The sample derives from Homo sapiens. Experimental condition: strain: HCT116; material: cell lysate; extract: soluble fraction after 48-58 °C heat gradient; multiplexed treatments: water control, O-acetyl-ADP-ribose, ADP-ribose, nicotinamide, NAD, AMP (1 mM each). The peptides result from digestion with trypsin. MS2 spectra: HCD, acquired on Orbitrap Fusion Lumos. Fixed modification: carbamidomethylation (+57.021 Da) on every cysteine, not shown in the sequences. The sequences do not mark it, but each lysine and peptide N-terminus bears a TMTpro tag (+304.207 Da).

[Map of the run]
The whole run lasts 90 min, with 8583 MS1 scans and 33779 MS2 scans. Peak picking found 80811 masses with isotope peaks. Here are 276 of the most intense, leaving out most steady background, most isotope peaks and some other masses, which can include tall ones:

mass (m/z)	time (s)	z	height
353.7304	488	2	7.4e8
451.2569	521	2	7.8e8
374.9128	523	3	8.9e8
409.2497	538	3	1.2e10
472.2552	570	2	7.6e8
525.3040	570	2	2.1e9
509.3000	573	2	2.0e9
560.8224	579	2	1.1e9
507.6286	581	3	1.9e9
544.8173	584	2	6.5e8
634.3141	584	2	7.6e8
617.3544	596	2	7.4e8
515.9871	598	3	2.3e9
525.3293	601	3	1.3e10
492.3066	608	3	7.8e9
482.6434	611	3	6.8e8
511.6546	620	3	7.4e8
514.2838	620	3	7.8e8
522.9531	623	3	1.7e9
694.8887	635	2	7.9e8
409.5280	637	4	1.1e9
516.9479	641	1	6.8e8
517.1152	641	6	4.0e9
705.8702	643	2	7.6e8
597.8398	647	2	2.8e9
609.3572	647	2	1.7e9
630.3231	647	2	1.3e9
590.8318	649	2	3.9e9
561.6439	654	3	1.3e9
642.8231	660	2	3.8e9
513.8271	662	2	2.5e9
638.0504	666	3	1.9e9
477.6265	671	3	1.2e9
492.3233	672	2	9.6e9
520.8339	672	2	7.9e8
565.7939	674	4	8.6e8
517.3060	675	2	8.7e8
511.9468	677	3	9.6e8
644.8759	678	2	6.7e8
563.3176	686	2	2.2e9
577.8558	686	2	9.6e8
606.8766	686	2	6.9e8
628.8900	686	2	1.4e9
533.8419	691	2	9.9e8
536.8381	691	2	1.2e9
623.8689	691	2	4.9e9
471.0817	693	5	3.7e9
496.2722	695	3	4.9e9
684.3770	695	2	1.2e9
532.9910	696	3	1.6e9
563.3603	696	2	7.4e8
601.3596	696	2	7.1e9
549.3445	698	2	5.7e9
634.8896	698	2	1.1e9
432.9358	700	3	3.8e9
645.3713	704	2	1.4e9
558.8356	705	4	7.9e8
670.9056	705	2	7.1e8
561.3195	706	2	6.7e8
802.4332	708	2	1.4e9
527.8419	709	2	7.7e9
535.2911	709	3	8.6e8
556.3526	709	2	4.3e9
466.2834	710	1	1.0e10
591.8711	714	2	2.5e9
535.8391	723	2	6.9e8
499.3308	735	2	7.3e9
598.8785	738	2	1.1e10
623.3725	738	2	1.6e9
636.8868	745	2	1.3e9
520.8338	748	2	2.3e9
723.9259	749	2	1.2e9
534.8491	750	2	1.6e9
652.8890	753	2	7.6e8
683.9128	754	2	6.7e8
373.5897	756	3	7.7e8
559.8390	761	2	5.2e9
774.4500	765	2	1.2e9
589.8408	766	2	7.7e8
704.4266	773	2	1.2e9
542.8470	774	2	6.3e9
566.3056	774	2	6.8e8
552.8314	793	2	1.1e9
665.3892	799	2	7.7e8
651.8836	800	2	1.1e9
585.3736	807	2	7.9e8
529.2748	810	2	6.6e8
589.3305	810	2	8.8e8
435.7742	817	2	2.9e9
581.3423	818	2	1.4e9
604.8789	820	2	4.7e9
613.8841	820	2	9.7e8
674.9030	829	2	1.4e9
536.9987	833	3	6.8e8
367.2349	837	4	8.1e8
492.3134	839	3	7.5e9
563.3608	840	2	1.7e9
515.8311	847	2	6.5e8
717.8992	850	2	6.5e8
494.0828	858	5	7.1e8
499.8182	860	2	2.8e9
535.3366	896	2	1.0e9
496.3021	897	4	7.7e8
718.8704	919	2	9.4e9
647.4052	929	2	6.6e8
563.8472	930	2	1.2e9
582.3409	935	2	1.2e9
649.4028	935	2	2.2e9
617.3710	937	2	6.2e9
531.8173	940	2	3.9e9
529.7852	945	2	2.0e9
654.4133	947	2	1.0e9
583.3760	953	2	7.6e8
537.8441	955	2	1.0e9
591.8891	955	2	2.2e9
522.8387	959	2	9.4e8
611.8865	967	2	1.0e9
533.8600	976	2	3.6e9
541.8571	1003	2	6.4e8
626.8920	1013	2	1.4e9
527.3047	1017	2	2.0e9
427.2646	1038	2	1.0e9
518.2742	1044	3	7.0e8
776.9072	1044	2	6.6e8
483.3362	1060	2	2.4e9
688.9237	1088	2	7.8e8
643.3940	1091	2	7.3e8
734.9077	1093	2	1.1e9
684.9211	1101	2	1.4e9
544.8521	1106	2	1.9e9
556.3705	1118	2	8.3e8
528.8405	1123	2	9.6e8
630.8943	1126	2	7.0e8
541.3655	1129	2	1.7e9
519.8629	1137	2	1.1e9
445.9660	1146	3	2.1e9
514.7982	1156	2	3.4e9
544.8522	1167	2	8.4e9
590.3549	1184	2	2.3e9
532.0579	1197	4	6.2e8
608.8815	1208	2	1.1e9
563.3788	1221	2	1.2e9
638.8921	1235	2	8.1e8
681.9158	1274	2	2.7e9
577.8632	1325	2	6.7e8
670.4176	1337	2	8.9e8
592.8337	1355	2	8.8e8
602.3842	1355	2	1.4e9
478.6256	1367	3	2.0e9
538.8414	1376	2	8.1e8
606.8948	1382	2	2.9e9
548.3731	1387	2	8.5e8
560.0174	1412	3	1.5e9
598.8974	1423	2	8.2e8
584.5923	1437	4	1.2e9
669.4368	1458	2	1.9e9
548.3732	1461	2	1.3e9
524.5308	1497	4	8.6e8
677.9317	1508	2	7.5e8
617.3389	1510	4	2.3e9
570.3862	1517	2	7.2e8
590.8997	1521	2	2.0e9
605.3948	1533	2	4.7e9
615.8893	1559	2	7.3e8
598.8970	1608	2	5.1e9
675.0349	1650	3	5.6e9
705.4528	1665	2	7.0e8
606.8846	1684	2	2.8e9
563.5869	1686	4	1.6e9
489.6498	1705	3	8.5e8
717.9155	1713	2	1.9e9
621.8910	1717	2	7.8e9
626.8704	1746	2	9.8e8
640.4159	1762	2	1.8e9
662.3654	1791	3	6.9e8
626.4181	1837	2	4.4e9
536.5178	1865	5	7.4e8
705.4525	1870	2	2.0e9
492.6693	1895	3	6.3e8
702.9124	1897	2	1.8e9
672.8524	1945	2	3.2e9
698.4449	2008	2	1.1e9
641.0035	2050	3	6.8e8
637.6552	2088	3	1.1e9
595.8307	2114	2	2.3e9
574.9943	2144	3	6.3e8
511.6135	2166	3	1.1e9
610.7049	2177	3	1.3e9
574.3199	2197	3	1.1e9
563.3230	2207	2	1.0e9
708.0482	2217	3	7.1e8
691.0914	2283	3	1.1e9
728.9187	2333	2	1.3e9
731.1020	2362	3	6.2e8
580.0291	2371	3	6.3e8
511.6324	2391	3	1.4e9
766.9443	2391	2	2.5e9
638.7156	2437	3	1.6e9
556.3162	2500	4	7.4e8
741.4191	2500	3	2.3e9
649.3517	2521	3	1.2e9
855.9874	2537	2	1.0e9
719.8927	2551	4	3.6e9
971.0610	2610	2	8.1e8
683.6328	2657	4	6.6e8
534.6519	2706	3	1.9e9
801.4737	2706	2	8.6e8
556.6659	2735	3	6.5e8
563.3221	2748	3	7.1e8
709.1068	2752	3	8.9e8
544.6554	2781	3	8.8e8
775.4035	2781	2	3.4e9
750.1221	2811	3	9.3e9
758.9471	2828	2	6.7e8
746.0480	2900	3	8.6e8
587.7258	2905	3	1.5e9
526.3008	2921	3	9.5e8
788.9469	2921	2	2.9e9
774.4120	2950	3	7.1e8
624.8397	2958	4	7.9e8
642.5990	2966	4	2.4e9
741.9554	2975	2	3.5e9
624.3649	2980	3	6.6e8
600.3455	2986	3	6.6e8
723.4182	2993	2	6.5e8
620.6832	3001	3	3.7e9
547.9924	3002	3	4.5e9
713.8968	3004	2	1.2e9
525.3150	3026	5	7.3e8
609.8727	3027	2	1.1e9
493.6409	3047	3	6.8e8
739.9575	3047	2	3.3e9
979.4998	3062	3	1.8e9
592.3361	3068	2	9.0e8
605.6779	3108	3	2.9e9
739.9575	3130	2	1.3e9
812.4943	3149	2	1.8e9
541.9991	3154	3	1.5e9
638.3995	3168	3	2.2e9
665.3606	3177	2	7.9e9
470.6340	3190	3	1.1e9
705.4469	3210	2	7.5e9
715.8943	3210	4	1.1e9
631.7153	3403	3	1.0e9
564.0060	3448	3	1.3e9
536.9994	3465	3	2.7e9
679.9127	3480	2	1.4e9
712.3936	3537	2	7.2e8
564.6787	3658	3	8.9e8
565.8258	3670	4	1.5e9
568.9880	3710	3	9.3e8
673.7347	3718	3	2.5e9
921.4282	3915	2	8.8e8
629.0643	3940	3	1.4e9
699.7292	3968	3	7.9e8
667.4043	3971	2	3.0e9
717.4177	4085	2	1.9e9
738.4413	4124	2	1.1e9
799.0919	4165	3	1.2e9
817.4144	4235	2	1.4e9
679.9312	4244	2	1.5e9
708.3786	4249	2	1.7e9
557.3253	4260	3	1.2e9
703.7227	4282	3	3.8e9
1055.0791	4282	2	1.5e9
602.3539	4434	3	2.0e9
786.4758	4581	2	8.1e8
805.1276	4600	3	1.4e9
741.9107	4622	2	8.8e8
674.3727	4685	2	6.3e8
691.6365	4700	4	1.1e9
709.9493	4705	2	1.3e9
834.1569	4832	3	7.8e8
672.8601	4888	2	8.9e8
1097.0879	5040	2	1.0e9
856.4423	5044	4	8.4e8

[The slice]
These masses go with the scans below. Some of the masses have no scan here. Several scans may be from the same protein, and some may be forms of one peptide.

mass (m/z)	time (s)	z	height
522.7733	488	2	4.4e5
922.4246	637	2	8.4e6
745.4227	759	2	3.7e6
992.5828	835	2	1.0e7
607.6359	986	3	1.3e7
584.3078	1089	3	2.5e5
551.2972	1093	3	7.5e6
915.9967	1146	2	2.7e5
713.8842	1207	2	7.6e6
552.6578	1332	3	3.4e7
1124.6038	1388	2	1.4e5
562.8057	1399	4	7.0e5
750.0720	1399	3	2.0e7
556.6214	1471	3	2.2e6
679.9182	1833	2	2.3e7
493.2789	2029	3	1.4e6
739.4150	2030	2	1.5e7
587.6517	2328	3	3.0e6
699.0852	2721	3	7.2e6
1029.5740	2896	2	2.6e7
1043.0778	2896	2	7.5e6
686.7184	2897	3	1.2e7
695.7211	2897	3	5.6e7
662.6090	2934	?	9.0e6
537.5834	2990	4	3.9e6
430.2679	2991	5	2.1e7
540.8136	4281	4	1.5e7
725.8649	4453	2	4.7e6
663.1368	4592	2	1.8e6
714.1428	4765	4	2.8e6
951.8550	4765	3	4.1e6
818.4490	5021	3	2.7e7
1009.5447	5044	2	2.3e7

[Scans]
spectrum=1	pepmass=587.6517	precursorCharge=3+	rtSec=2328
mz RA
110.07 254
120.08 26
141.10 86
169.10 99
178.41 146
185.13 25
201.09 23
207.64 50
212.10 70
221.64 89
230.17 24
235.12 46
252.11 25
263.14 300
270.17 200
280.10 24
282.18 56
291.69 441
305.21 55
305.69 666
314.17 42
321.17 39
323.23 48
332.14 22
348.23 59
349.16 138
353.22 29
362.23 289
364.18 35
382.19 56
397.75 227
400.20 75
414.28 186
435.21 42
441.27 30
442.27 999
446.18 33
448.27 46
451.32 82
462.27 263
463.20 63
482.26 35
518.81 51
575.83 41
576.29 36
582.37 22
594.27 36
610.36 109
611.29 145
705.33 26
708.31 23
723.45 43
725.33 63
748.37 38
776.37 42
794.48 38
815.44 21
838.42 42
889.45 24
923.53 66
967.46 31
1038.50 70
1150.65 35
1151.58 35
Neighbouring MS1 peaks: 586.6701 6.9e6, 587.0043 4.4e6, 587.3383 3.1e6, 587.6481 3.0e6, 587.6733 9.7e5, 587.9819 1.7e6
Candidate sequences: {"HPALAEINPNHPF": "99%"}
Protein: Late secretory pathway protein AVL9 homolog (AVL9, Q8NBF6)
Annotation:
ion	m/z
immonium H	110.07
immonium F	120.08
internal PA-28	141.10
internal PA	169.10
internal AL	185.13
internal AE	201.09
internal NP	212.10
b1^2	221.64
internal HP	235.12
internal NH	252.11
y2	263.14
b2^2	270.17
internal PAL	282.18
tag ion	305.21
b3^2	305.69
internal LAE	314.17
internal PNH	349.16
b4-18^2	353.22
b4^2	362.23
y3-18	382.19
b5^2	397.75
y3	400.20
a1	414.28
b1	442.27
b6^2	462.27
internal NPNH	463.20
internal PALAE	482.26
b7^2	518.81
b8^2	575.83
a3	582.37
y5-17	594.27
b3	610.36
y5	611.29
y6-17	708.31
b4	723.45
y6	725.33
b5	794.48
y7	838.42
b6	923.53
y8	967.46
y9	1038.50
b8	1150.65
y10	1151.58

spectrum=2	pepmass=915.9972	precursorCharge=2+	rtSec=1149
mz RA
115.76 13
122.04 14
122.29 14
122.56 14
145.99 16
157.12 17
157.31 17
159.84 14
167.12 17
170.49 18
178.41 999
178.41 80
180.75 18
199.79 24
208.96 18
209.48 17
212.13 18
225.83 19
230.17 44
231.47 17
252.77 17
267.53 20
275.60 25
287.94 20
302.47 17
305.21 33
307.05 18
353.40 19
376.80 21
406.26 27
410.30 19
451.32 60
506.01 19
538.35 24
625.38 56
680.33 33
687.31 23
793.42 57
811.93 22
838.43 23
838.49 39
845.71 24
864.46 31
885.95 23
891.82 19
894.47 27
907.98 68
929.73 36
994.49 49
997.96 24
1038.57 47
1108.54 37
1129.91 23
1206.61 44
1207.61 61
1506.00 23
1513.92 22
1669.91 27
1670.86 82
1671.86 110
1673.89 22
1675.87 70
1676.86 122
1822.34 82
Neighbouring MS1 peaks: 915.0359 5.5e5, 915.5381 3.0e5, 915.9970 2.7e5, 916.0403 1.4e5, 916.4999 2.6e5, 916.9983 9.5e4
Candidate sequences: {"TCNLAENVSSK": "90%"}
Protein: Conserved oligomeric Golgi complex subunit 4 (COG4, Q9H9E3)
Annotation:
ion	m/z
tag ion	305.21
b1	406.26
y1	451.32
y2	538.35
y3	625.38
b3	680.33
b4	793.42
y5	838.49
b5	864.46
y7	1038.57
b8	1206.61
b8 13C	1207.61

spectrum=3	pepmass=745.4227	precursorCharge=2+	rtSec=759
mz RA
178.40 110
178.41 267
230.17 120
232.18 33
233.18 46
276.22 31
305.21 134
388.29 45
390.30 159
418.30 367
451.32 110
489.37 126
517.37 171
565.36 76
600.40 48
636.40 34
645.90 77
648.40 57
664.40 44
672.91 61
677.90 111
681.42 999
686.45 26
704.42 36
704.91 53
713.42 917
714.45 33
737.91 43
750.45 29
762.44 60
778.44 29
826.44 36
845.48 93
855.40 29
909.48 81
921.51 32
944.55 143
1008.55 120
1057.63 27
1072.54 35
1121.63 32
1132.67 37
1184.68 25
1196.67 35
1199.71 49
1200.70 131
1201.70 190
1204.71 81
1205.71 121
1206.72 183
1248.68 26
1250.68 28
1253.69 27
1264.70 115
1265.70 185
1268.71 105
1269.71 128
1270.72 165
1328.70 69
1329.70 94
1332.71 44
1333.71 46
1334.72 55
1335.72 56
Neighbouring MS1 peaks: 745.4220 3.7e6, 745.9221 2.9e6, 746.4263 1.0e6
Candidate sequences: {"IVM[Oxidation]NM[Oxidation]NK": "99%"}
Protein: Very-long-chain 3-oxoacyl-CoA reductase (HSD17B12, Q53GQ0)
Annotation:
ion	m/z
tag ion	305.21
a1	390.30
b1	418.30
y1	451.32
a2	489.37
b2	517.37
y2	565.36
b3-64	600.40
y3-64	648.40
b3	664.40
precursor-64^2	713.42
b4-64	714.45
a4	750.45
y4-64	762.44
b4	778.44
y4	826.44
y5-64	909.48
y6-64	1008.55
y6	1072.54

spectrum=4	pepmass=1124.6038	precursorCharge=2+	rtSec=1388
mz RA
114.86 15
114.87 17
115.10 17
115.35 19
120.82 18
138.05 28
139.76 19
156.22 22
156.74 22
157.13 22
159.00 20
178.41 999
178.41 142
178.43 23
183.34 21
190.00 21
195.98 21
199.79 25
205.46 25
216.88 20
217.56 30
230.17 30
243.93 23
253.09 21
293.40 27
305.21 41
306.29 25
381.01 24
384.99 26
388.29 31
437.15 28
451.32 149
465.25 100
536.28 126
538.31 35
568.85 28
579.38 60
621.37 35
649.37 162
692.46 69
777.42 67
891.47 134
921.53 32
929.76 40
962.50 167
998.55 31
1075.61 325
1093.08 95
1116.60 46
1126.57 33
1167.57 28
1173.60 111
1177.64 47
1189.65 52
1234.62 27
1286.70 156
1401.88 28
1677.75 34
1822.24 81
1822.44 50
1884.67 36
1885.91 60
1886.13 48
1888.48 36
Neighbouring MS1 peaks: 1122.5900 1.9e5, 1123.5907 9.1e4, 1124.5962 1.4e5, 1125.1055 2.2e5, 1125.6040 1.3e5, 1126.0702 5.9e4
Candidate sequences: {"CAIQNAPNPGGGDLQK": "99%"}
Protein: Iron-responsive element-binding protein 2 (IREB2, P48200)
Annotation:
ion	m/z
tag ion	305.21
y1	451.32
b1	465.25
b2	536.28
y8^2	538.31
y2	579.38
a3	621.37
b3	649.37
y3	692.46
b4	777.42
b5	891.47
y6	921.53
b6	962.50
y8	1075.61
b8	1173.60
y9	1189.65
y10	1286.70

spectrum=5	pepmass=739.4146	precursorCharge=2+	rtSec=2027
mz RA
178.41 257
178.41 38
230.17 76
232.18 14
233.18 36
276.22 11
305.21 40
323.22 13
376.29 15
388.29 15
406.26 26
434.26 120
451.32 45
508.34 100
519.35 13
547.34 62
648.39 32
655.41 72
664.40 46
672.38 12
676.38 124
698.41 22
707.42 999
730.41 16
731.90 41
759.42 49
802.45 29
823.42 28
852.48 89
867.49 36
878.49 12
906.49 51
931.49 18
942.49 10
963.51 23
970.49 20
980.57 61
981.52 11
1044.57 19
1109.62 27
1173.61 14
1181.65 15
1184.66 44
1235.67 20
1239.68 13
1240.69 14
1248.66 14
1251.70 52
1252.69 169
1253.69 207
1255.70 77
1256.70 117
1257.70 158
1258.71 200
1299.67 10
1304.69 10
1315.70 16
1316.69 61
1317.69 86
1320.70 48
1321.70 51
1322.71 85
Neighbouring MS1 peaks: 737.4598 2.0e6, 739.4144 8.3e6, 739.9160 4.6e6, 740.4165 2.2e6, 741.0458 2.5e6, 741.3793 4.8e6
Candidate sequences: {"ELEM[Oxidation]FGK": "99%"}
Protein: Inactive tyrosine-protein kinase 7 (PTK7, Q13308)
Annotation:
ion	m/z
tag ion	305.21
a1	406.26
b1	434.26
y1	451.32
y2	508.34
a2	519.35
b2	547.34
a3	648.39
y3	655.41
b3	676.38
precursor-64^2	707.42
precursor-18^2	730.41
b4-64	759.42
y4	802.45
b4	823.42
y5-64	867.49
b5-64	906.49
y5	931.49
a5	942.49
b6-64	963.51
b5	970.49
y6-64	980.57
y6	1044.57

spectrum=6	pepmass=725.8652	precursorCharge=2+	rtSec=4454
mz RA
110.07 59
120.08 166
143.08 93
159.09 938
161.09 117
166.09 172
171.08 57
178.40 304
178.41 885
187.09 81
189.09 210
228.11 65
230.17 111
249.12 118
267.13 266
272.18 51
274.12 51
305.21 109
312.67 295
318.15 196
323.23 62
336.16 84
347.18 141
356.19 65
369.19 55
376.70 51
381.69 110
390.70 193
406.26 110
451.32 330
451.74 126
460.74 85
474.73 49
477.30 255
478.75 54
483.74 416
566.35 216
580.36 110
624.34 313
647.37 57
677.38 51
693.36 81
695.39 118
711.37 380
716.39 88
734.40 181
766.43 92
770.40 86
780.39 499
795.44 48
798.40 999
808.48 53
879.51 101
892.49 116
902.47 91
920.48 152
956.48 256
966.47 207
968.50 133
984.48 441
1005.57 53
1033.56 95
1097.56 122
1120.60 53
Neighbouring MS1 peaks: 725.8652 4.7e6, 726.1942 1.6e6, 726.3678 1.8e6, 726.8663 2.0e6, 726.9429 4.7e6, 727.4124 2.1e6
Candidate sequences: {"TAM[Oxidation]SSWLSTF": "99%"}
Protein: Late secretory pathway protein AVL9 homolog (AVL9, Q8NBF6)
Annotation:
ion	m/z
immonium F	120.08
immonium W	159.09
internal ST-28	161.09
y1	166.09
internal ST-18	171.08
internal ST	189.09
y2-18	249.12
y2	267.13
internal SW	274.12
tag ion	305.21
y3-18	336.16
b1	406.26
b2	477.30
b3	624.34
b4-64	647.37
b4-18	693.36
b4	711.37
b5-64	734.40
a5	770.40
b5-18	780.39
b5	798.40
b6-64	920.48
a6	956.48
b6-18	966.47
b6	984.48
b7-64	1033.56
b7	1097.56
b8-64	1120.60

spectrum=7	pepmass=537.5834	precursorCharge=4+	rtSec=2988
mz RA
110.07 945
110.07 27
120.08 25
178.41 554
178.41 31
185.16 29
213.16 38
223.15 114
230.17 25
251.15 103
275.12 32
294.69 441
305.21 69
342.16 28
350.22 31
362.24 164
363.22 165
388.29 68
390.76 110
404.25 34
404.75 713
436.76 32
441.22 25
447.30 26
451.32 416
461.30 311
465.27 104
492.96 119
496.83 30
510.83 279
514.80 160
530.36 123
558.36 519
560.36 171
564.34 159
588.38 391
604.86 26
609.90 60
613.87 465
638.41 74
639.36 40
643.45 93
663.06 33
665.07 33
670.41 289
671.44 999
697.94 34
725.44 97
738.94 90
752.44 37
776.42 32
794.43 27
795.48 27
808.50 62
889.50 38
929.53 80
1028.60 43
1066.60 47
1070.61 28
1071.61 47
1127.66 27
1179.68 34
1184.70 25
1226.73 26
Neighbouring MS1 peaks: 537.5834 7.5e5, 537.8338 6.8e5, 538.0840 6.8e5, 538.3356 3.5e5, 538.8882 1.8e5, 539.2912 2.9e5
Candidate sequences: {"GPVLHIVVVGFHHK": "99%"}
Protein: Late secretory pathway protein AVL9 homolog (AVL9, Q8NBF6)
Annotation:
ion	m/z
immonium H	110.07
immonium F	120.08
internal VL-28	185.16
internal VL	213.16
internal LH-28	223.15
internal LH	251.15
internal HH	275.12
y2^2	294.69
tag ion	305.21
internal GFH	342.16
internal VLH	350.22
b1	362.24
y3^2	363.22
b5^2	404.75
y4^2	436.76
internal VGFH	441.22
y1	451.32
b6^2	461.30
y5^2	465.27
y10^3	492.96
b7^2	510.83
y6^2	514.80
a3	530.36
b3	558.36
b8^2	560.36
y7^2	564.34
y2	588.38
b9^2	609.90
y8^2	613.87
b10^2	638.41
a4	643.45
y9^2	670.41
b4	671.44
y3	725.44
y10^2	738.94
y11^2	795.48
b5	808.50
y5	929.53
y6	1028.60
y7	1127.66
y8	1226.73

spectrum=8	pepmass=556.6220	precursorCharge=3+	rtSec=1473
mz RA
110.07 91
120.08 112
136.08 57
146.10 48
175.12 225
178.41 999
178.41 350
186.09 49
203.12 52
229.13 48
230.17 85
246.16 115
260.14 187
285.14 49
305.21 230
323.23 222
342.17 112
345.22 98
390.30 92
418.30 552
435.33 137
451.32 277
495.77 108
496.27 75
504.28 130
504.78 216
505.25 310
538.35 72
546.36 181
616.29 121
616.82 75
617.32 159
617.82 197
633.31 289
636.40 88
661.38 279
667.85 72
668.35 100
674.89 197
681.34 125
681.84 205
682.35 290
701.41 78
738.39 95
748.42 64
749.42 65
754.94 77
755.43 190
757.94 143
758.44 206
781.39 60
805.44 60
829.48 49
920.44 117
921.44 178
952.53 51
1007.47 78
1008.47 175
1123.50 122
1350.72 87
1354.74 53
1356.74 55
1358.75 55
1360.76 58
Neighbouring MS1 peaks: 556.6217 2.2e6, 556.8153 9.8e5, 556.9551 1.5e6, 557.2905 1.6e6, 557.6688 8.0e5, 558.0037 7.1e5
Candidate sequences: {"LQDSGT[Dehydrated]FQCVAR": "85%"}
Protein: Inactive tyrosine-protein kinase 7 (PTK7, Q13308)
Annotation:
ion	m/z
immonium F	120.08
y1	175.12
y2-17	229.13
y2	246.16
tag ion	305.21
y3	345.22
a1	390.30
b1	418.30
y4	505.25
b2	546.36
y5-17	616.29
y5	633.31
b3	661.38
b4	748.42
b5	805.44
y8	920.44
y9	1007.47

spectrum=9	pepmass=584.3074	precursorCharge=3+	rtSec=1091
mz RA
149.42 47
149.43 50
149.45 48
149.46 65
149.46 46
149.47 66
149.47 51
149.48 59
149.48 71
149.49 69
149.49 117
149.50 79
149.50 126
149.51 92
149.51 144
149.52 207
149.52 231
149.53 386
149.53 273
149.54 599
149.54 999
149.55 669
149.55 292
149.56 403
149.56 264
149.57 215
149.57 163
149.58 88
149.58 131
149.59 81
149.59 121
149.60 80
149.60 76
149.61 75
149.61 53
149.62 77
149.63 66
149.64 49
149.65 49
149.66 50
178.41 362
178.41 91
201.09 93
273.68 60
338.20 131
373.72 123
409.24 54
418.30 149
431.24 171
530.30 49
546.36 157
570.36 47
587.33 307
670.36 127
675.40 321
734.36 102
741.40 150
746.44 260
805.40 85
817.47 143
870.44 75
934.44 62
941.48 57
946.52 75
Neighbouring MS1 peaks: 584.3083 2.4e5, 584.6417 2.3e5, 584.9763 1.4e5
Candidate sequences: {"LQEAAEAM[Oxidation]GVANAR": "99%"}
Protein: Myosin-15 (MYH15, Q9Y2K3)
Annotation:
ion	m/z
b1	418.30
y4	431.24
y5	530.30
b2	546.36
y6	587.33
y7-64	670.36
b3	675.40
y7	734.36
y8-64	741.40
b4	746.44
y8	805.40
b5	817.47
y9-64	870.44
y9	934.44
y10-64	941.48
b6	946.52

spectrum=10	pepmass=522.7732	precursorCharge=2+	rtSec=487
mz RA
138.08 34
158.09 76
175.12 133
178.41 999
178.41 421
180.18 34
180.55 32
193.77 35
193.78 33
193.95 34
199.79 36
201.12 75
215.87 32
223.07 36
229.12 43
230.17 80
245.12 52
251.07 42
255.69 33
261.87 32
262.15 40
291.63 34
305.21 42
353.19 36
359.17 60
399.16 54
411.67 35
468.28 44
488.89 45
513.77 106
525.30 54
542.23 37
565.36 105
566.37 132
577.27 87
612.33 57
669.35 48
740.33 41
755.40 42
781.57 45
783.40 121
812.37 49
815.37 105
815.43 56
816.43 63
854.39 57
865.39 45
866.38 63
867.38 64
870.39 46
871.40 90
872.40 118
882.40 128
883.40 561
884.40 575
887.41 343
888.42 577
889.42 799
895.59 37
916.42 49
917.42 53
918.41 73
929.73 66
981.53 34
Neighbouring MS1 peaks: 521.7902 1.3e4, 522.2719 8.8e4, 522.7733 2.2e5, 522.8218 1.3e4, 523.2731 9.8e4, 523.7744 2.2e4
Candidate sequences: {"YGSGNSR": "90%"}
Protein: Iron-responsive element-binding protein 2 (IREB2, P48200)
Annotation:
ion	m/z
y1-17	158.09
y1	175.12
y2-17	245.12
y2	262.15
tag ion	305.21
y3-17	359.17
b1	468.28
precursor-18^2	513.77
b2	525.30
y6	577.27
b3	612.33
b4	669.35
a5	755.40
b5	783.40

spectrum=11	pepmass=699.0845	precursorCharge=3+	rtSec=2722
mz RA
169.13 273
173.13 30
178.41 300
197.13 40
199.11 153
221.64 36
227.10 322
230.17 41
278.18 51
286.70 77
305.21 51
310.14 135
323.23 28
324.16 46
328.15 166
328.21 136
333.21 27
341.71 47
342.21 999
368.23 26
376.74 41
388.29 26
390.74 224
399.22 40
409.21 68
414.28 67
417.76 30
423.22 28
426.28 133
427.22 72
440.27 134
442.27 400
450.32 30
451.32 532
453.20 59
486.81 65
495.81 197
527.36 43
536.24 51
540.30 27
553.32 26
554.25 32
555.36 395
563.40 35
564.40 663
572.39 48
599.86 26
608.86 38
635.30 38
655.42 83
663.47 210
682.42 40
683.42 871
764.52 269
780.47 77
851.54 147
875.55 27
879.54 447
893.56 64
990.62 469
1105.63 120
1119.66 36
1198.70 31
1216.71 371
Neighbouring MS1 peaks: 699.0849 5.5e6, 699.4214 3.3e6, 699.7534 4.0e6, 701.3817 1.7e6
Candidate sequences: {"HLQPVPEPETVLK": "99%"}
Protein: Iron-responsive element-binding protein 2 (IREB2, P48200)
Annotation:
ion	m/z
internal PV-28	169.13
internal PV	197.13
internal PE-28	199.11
b1^2	221.64
internal PE	227.10
b2^2	278.18
tag ion	305.21
internal PET-18	310.14
internal PEP	324.16
internal PET	328.15
b3-18^2	333.21
b3^2	342.21
b4^2	390.74
a1	414.28
internal PVPE	423.22
internal PETV	427.22
b5^2	440.27
b1	442.27
y1	451.32
internal PEPE	453.20
y6-18^2	486.81
y6^2	495.81
a2	527.36
internal PETVL	540.30
b7^2	553.32
internal PEPET	554.25
b2	555.36
y2	564.40
y8-18^2	599.86
y8^2	608.86
a3	655.42
y3	663.47
b3	683.42
y4	764.52
b4	780.47
a5	851.54
y5-18	875.55
b5	879.54
y5	893.56
y6	990.62
b7	1105.63
y7	1119.66
y8-18	1198.70
y8	1216.71

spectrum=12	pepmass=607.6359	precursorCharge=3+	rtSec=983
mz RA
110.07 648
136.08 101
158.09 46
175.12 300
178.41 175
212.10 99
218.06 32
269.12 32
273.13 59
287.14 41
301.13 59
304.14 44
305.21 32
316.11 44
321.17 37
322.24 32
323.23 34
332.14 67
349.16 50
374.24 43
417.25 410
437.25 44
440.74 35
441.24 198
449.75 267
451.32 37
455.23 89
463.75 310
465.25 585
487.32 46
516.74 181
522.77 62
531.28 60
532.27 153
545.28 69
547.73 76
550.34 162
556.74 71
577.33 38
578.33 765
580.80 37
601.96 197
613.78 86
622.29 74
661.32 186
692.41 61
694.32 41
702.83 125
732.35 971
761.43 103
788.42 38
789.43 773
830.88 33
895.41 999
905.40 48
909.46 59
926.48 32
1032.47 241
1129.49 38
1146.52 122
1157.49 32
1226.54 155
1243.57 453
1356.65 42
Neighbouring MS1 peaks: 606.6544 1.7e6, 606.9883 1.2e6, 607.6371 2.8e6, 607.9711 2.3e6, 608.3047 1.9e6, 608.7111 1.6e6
Candidate sequences: not identified

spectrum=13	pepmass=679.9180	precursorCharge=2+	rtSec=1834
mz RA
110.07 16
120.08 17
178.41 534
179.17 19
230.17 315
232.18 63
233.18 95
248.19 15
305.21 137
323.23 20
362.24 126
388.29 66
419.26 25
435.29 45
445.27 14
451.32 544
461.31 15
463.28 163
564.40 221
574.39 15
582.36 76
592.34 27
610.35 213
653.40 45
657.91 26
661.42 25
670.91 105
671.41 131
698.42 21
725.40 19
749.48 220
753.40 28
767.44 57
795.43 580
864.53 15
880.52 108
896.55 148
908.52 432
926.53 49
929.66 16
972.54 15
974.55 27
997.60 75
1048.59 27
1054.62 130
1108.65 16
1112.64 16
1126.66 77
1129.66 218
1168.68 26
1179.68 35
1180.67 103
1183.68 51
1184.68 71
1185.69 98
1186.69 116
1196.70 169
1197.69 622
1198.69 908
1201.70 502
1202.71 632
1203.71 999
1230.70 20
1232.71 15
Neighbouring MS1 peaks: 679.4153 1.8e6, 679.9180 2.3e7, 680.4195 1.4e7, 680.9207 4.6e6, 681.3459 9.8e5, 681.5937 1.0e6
Candidate sequences: {"GTFANIK": "95%"}
Protein: Iron-responsive element-binding protein 2 (IREB2, P48200)
Annotation:
ion	m/z
immonium F	120.08
tag ion	305.21
b1	362.24
a2	435.29
b2-18	445.27
y1	451.32
b2	463.28
y2	564.40
a3	582.36
b3-18	592.34
b3	610.35
y3-17	661.42
precursor-18^2	670.91
precursor-17^2	671.41
y4	749.48
a5	767.44
b5	795.43
a6	880.52
y5	896.55
b6	908.52
y6	997.60

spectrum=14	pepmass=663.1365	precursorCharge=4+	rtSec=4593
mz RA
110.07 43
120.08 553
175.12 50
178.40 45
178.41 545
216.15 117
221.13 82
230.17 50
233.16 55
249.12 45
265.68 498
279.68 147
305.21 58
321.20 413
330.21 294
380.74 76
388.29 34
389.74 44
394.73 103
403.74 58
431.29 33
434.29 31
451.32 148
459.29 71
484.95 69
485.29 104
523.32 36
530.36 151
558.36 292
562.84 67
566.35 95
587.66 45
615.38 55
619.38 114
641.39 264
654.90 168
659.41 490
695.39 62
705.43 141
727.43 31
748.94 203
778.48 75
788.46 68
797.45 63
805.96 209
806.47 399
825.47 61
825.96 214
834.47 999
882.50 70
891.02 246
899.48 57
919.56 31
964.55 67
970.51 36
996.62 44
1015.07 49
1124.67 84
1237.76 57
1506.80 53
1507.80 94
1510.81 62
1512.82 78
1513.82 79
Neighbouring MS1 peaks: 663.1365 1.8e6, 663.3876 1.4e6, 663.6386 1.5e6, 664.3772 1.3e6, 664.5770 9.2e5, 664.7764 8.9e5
Candidate sequences: unidentified

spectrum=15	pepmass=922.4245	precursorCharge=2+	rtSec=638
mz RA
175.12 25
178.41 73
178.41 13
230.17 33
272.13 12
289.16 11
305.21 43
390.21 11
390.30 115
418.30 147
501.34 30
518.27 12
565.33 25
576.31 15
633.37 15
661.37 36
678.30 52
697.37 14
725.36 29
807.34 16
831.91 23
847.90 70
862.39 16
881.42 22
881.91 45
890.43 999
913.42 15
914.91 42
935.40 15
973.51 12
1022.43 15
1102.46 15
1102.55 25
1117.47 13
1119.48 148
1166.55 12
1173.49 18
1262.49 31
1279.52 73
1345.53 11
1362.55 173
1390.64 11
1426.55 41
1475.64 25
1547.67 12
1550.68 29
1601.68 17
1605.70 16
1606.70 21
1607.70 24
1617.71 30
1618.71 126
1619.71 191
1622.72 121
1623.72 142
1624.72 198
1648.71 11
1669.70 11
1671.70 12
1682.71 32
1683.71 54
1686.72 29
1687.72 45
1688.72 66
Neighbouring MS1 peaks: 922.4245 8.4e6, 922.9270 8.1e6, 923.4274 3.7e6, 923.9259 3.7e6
Candidate sequences: no reliable match

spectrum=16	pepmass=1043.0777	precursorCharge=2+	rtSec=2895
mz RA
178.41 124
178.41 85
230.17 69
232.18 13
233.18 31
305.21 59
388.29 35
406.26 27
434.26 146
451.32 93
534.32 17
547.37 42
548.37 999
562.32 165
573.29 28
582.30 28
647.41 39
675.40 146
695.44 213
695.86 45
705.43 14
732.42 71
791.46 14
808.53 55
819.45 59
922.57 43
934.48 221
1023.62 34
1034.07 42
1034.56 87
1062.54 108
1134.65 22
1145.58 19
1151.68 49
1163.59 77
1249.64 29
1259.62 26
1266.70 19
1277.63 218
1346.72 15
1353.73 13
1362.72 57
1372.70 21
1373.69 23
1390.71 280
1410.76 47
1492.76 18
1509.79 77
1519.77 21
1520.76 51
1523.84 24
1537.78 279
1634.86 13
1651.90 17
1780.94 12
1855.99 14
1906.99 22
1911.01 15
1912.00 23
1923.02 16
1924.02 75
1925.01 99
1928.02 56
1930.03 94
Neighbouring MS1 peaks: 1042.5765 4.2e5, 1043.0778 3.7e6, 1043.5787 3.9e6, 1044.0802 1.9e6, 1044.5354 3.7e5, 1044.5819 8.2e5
Candidate sequences: {"EQLGSDQTNLFPK": "99%"}
Protein: Late secretory pathway protein AVL9 homolog (AVL9, Q8NBF6)
Annotation:
ion	m/z
tag ion	305.21
a1	406.26
b1	434.26
y1	451.32
a2	534.32
y2	548.37
b2	562.32
a3	647.41
b3	675.40
y3	695.44
b4	732.42
a5	791.46
y4	808.53
b5	819.45
y5	922.57
b6	934.48
y6	1023.62
precursor-18^2	1034.07
precursor-17^2	1034.56
b7	1062.54
y7-17	1134.65
b8-18	1145.58
y7	1151.68
b8	1163.59
a9	1249.64
b9-18	1259.62
y8	1266.70
b9	1277.63
y9	1353.73
a10	1362.72
b10-18	1372.70
b10-17	1373.69
b10	1390.71
y10	1410.76
a11	1509.79
b11-18	1519.77
b11-17	1520.76
y11	1523.84
b11	1537.78
y12	1651.90

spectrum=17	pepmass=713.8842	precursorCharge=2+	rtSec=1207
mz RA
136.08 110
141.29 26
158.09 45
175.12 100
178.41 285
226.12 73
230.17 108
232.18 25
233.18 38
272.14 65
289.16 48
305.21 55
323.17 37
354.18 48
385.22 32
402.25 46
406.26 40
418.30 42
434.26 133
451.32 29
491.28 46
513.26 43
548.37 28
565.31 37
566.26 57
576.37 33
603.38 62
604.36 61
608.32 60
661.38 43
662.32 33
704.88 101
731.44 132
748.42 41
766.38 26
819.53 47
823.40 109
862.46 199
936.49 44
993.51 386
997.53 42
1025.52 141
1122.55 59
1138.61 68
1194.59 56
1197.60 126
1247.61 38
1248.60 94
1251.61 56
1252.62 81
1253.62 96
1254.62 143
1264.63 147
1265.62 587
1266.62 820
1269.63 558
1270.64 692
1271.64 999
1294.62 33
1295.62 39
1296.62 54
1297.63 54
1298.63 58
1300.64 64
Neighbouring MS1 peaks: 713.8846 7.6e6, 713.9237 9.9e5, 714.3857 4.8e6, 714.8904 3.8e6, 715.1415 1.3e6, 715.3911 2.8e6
Candidate sequences: {"EGLGSNYLGGR": "99%"}
Protein: FAD-dependent oxidoreductase domain-containing protein 1 (FOXRED1, Q96CU9)
Annotation:
ion	m/z
immonium Y	136.08
y1-17	158.09
y1	175.12
y3-17	272.14
y3	289.16
tag ion	305.21
y4-17	385.22
y4	402.25
a1	406.26
b1	434.26
b2	491.28
y5	565.31
a3	576.37
b3	604.36
b4	661.38
y6-17	662.32
precursor-18^2	704.88
b5	748.42
y7	766.38
y8	823.40
b6	862.46
y9	936.49
y10	993.51
a7	997.53
b7	1025.52
b8	1138.61

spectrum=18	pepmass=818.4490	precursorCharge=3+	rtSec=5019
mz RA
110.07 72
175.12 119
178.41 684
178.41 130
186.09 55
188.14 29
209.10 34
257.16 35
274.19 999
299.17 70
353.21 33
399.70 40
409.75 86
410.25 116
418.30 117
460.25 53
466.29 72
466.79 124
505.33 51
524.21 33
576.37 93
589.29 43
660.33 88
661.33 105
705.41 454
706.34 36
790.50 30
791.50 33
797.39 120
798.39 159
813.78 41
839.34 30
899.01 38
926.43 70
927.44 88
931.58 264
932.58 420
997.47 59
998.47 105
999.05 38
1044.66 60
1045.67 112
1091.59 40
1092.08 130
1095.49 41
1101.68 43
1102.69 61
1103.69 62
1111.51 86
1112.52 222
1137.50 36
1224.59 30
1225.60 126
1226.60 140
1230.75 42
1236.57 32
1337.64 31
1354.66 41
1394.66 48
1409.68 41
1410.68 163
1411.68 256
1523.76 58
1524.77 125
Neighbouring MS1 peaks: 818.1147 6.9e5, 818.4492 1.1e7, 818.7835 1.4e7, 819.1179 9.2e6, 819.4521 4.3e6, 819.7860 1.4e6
Candidate sequences: {"LSAELLLGQLNAEHAEADVR": "99%"}
Protein: TGF-beta-activated kinase 1 and MAP3K7-binding protein 1 (TAB1, Q15750)
Annotation:
ion	m/z
immonium H	110.07
y1	175.12
y2-17	257.16
y2	274.19
internal LGQ	299.17
b1	418.30
y4	460.25
b2	505.33
b3	576.37
y5	589.29
y6	660.33
b4	705.41
y7	797.39
y8	926.43
b6	931.58
y9	997.47
b7	1044.66
b8	1101.68
y10	1111.51
y11	1224.59
y13	1409.68

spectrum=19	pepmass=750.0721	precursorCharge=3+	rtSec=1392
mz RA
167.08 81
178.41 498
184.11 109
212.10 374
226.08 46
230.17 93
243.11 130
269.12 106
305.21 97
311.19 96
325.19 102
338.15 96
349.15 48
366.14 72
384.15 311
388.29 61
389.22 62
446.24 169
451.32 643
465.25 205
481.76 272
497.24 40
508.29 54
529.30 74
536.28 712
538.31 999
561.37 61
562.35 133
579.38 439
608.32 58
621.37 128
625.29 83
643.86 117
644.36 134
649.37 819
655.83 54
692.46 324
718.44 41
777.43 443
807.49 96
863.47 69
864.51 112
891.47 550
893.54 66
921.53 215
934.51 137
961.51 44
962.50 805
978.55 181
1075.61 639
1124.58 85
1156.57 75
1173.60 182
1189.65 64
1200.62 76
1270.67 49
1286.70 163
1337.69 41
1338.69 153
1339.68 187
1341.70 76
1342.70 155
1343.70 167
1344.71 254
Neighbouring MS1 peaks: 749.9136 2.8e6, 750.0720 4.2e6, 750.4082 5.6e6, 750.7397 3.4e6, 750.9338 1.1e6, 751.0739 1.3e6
Same neutral mass as scan 4, at another charge and at about the same time. Recurring here: scan 4's y1, y2, y3, y6, y8, y8^2, y9 and y10.
Candidate sequences: {"CAIQNAPNPGGGDLQK": "99%"}
Protein: Iron-responsive element-binding protein 2 (IREB2, P48200)
Annotation:
ion	m/z
internal PN-28	184.11
internal PN	212.10
internal QN	243.11
internal NPG	269.12
tag ion	305.21
internal PGGGD	384.15
y1	451.32
b1	465.25
internal PGGGDL	497.24
a2	508.29
y8-18^2	529.30
b2	536.28
y8^2	538.31
y2-18	561.37
y2-17	562.35
y2	579.38
a3	621.37
y10^2	643.86
y10^2 13C	644.36
b3	649.37
y3	692.46
b4	777.43
y4	807.49
a5	863.47
y5	864.51
b5	891.47
y6	921.53
a6	934.51
b6	962.50
y7	978.55
y8	1075.61
b8-17	1156.57
b8	1173.60
y9	1189.65
y10	1286.70

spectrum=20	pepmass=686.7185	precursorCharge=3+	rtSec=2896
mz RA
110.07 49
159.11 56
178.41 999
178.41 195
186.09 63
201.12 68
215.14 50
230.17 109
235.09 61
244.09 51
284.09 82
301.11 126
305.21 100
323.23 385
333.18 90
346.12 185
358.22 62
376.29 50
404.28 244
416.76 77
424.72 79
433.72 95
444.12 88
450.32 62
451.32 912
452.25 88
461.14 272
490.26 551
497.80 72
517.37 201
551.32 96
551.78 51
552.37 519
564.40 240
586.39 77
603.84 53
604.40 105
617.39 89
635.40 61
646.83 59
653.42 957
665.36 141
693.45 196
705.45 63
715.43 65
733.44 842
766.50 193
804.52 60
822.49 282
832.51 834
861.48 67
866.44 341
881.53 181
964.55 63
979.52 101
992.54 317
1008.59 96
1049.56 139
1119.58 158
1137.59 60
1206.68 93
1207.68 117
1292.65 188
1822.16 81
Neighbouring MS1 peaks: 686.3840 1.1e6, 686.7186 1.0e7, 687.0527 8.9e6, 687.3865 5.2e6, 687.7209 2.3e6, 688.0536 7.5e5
Candidate sequences: {"M[Oxidation]VNSNLASVEELK": "99%"}
Protein: Pyruvate dehydrogenase E1 component subunit alpha, somatic form, mitochondrial (PDHA1, P08559)
Annotation:
ion	m/z
tag ion	305.21
y1	451.32
b1	452.25
b2	551.32
y2	564.40
b3	665.36
y3	693.45
y4	822.49
b5	866.44
b6	979.52
y6	1008.59
b8-18	1119.58
b8	1137.59

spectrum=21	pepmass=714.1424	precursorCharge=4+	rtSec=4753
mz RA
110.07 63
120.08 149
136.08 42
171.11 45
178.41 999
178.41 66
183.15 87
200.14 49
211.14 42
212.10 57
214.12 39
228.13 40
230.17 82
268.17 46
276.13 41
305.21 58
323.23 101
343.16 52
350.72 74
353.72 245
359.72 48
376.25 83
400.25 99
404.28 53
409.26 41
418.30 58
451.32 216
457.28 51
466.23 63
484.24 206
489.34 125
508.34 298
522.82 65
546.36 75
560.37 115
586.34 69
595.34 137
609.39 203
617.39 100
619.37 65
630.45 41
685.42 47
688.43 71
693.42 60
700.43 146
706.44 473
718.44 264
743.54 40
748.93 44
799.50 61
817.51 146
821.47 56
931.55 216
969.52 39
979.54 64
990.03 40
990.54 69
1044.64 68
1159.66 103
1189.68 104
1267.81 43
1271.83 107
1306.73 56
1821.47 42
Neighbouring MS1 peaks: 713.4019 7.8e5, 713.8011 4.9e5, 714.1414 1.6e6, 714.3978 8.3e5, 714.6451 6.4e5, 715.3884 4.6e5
Candidate sequences: {"AIAGTVNIDFQTEPLGTDPTGK": "99%"}
Protein: Iron-responsive element-binding protein 2 (IREB2, P48200)
Annotation:
ion	m/z
immonium F	120.08
internal LG	171.11
internal PL-28	183.15
internal NI-28	200.14
internal PL	211.14
internal VN	214.12
internal NI	228.13
internal PLG	268.17
internal FQ	276.13
tag ion	305.21
internal NID	343.16
y4^2	353.72
b1	376.25
y1	451.32
internal PLGTD	484.24
b2	489.34
y2	508.34
b3	560.37
y9-18^2	586.34
y9^2	595.34
y3	609.39
b4	617.39
y4-18	688.43
b5-18	700.43
y4	706.44
b5	718.44
b6-18	799.50
b6	817.51
y5	821.47
b7	931.55
y7	979.54
b8	1044.64
b9	1159.66
y9	1189.68
b10	1306.73

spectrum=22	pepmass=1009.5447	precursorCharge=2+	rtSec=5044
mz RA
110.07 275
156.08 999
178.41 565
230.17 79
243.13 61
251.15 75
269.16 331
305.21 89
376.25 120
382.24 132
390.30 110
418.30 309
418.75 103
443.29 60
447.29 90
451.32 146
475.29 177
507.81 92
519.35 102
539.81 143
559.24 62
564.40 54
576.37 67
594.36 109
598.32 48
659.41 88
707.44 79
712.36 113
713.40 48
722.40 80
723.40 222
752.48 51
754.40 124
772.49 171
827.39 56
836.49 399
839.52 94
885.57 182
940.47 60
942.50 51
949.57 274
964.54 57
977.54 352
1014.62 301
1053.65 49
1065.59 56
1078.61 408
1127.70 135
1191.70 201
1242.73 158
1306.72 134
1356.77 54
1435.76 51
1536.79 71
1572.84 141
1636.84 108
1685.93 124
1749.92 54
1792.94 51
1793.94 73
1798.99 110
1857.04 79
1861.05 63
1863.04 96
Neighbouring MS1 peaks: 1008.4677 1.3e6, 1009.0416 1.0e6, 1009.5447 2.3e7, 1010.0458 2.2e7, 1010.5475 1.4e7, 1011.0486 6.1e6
Candidate sequences: {"ITGM[Oxidation]LLEIDNSELLH": "99%"}
Protein: Polyadenylate-binding protein 1 (PABPC1, P11940) (or a close relative)
Annotation:
ion	m/z
immonium H	110.07
y1	156.08
internal LE	243.13
y2-18	251.15
y2	269.16
tag ion	305.21
y3	382.24
a1	390.30
b1	418.30
b2	519.35
b3	576.37
y5	598.32
b4-64	659.41
y6	712.36
b4	723.40
b5-64	772.49
y7	827.39
b5	836.49
b6-64	885.57
y8	940.47
b6	949.57
precursor-64^2	977.54
b7-64	1014.62
b7	1078.61
b8-64	1127.70
b8	1191.70
b9-64	1242.73
b9	1306.72
b10-64	1356.77
y14-64	1536.79
b12-64	1572.84
b12	1636.84
b13-64	1685.93
b13	1749.92

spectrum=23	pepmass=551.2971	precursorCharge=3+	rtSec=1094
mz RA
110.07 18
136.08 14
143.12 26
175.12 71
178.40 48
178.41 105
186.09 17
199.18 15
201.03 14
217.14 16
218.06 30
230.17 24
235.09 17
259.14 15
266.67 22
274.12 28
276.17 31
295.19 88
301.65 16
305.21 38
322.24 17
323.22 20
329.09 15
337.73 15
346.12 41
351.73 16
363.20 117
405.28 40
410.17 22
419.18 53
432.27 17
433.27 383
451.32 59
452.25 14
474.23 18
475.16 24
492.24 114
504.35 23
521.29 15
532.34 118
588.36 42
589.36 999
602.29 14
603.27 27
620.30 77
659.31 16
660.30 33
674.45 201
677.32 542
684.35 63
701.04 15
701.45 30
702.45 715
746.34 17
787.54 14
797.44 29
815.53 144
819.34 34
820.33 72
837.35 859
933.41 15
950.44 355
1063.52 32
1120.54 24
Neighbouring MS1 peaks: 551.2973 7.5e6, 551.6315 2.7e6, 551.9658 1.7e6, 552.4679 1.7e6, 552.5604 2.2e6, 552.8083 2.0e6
Candidate sequences: {"QVGIICGQESTR": "99%"}
Protein: TGF-beta-activated kinase 1 and MAP3K7-binding protein 1 (TAB1, Q15750)
Annotation:
ion	m/z
y1	175.12
internal GQ	186.09
internal CG	218.06
y2-17	259.14
internal IC	274.12
y2	276.17
y5-18^2	301.65
tag ion	305.21
internal CGQ	346.12
y3	363.20
a1	405.28
y7-18^2	410.17
y7^2	419.18
b1	433.27
y4-18	474.23
internal CGQE	475.16
y4	492.24
a2	504.35
b2	532.34
b3	589.36
y5-18	602.29
y5-17	603.27
y5	620.30
y6-18	659.31
y6-17	660.30
a4	674.45
y6	677.32
b4	702.45
a5	787.54
b5	815.53
y7-18	819.34
y7-17	820.33
y7	837.35
y8-17	933.41
y8	950.44
y9	1063.52
y10	1120.54

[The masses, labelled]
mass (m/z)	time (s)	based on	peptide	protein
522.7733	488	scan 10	YGSGNSR	IREB2
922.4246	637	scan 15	unassigned	-
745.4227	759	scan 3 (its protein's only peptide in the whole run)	IVM[Oxidation]NM[Oxidation]NK	HSD17B12 (rests on one peptide)
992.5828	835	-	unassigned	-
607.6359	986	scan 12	unassigned	-
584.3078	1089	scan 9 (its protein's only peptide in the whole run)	LQEAAEAM[Oxidation]GVANAR	MYH15 (rests on one peptide)
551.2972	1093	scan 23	QVGIICGQESTR	TAB1
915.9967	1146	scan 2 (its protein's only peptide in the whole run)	TCNLAENVSSK	COG4 (rests on one peptide)
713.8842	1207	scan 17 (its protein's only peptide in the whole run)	EGLGSNYLGGR	FOXRED1 (rests on one peptide)
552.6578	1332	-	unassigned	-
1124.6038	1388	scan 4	CAIQNAPNPGGGDLQK	IREB2
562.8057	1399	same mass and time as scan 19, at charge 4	CAIQNAPNPGGGDLQK	IREB2
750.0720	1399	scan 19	CAIQNAPNPGGGDLQK	IREB2
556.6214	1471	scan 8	LQDSGT[Dehydrated]FQCVAR	PTK7
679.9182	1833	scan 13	GTFANIK	IREB2
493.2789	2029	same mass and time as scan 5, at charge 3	ELEM[Oxidation]FGK	PTK7
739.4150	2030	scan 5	ELEM[Oxidation]FGK	PTK7
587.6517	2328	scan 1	HPALAEINPNHPF	AVL9
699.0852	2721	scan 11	HLQPVPEPETVLK	IREB2
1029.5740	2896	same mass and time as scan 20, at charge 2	M[Oxidation]VNSNLASVEELK	PDHA1
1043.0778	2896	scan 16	EQLGSDQTNLFPK	AVL9
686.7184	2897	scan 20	M[Oxidation]VNSNLASVEELK	PDHA1
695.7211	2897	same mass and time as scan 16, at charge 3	EQLGSDQTNLFPK	AVL9
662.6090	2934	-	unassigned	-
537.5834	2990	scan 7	GPVLHIVVVGFHHK	AVL9
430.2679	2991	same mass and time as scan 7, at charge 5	GPVLHIVVVGFHHK	AVL9
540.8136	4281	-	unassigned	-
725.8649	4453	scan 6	TAM[Oxidation]SSWLSTF	AVL9
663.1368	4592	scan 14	unassigned	-
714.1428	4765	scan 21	AIAGTVNIDFQTEPLGTDPTGK	IREB2
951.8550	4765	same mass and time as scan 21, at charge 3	AIAGTVNIDFQTEPLGTDPTGK	IREB2
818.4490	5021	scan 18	LSAELLLGQLNAEHAEADVR	TAB1
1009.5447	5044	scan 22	ITGM[Oxidation]LLEIDNSELLH	PABPC1 (or a close relative)

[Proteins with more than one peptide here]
- Scans 1, 6, 7 and 16: 4 peptides of Late secretory pathway protein AVL9 homolog (AVL9, Q8NBF6). These scans cover residues 14-27, 348-360, 554-566 and 623-632 of its 648 residues.
- Scans 4, 10, 11, 13, 19 and 21: 5 peptides of Iron-responsive element-binding protein 2 (IREB2, P48200). These scans cover residues 137-152, 204-216, 636-657, 797-803 and 849-855 of its 963 residues.
- Scans 5 and 8: 2 peptides of Inactive tyrosine-protein kinase 7 (PTK7, Q13308). These scans cover residues 93-104 and 846-852 of its 1070 residues.
- Scans 18 and 23: 2 peptides of TGF-beta-activated kinase 1 and MAP3K7-binding protein 1 (TAB1, Q15750). These scans cover residues 84-103 and 230-241 of its 504 residues.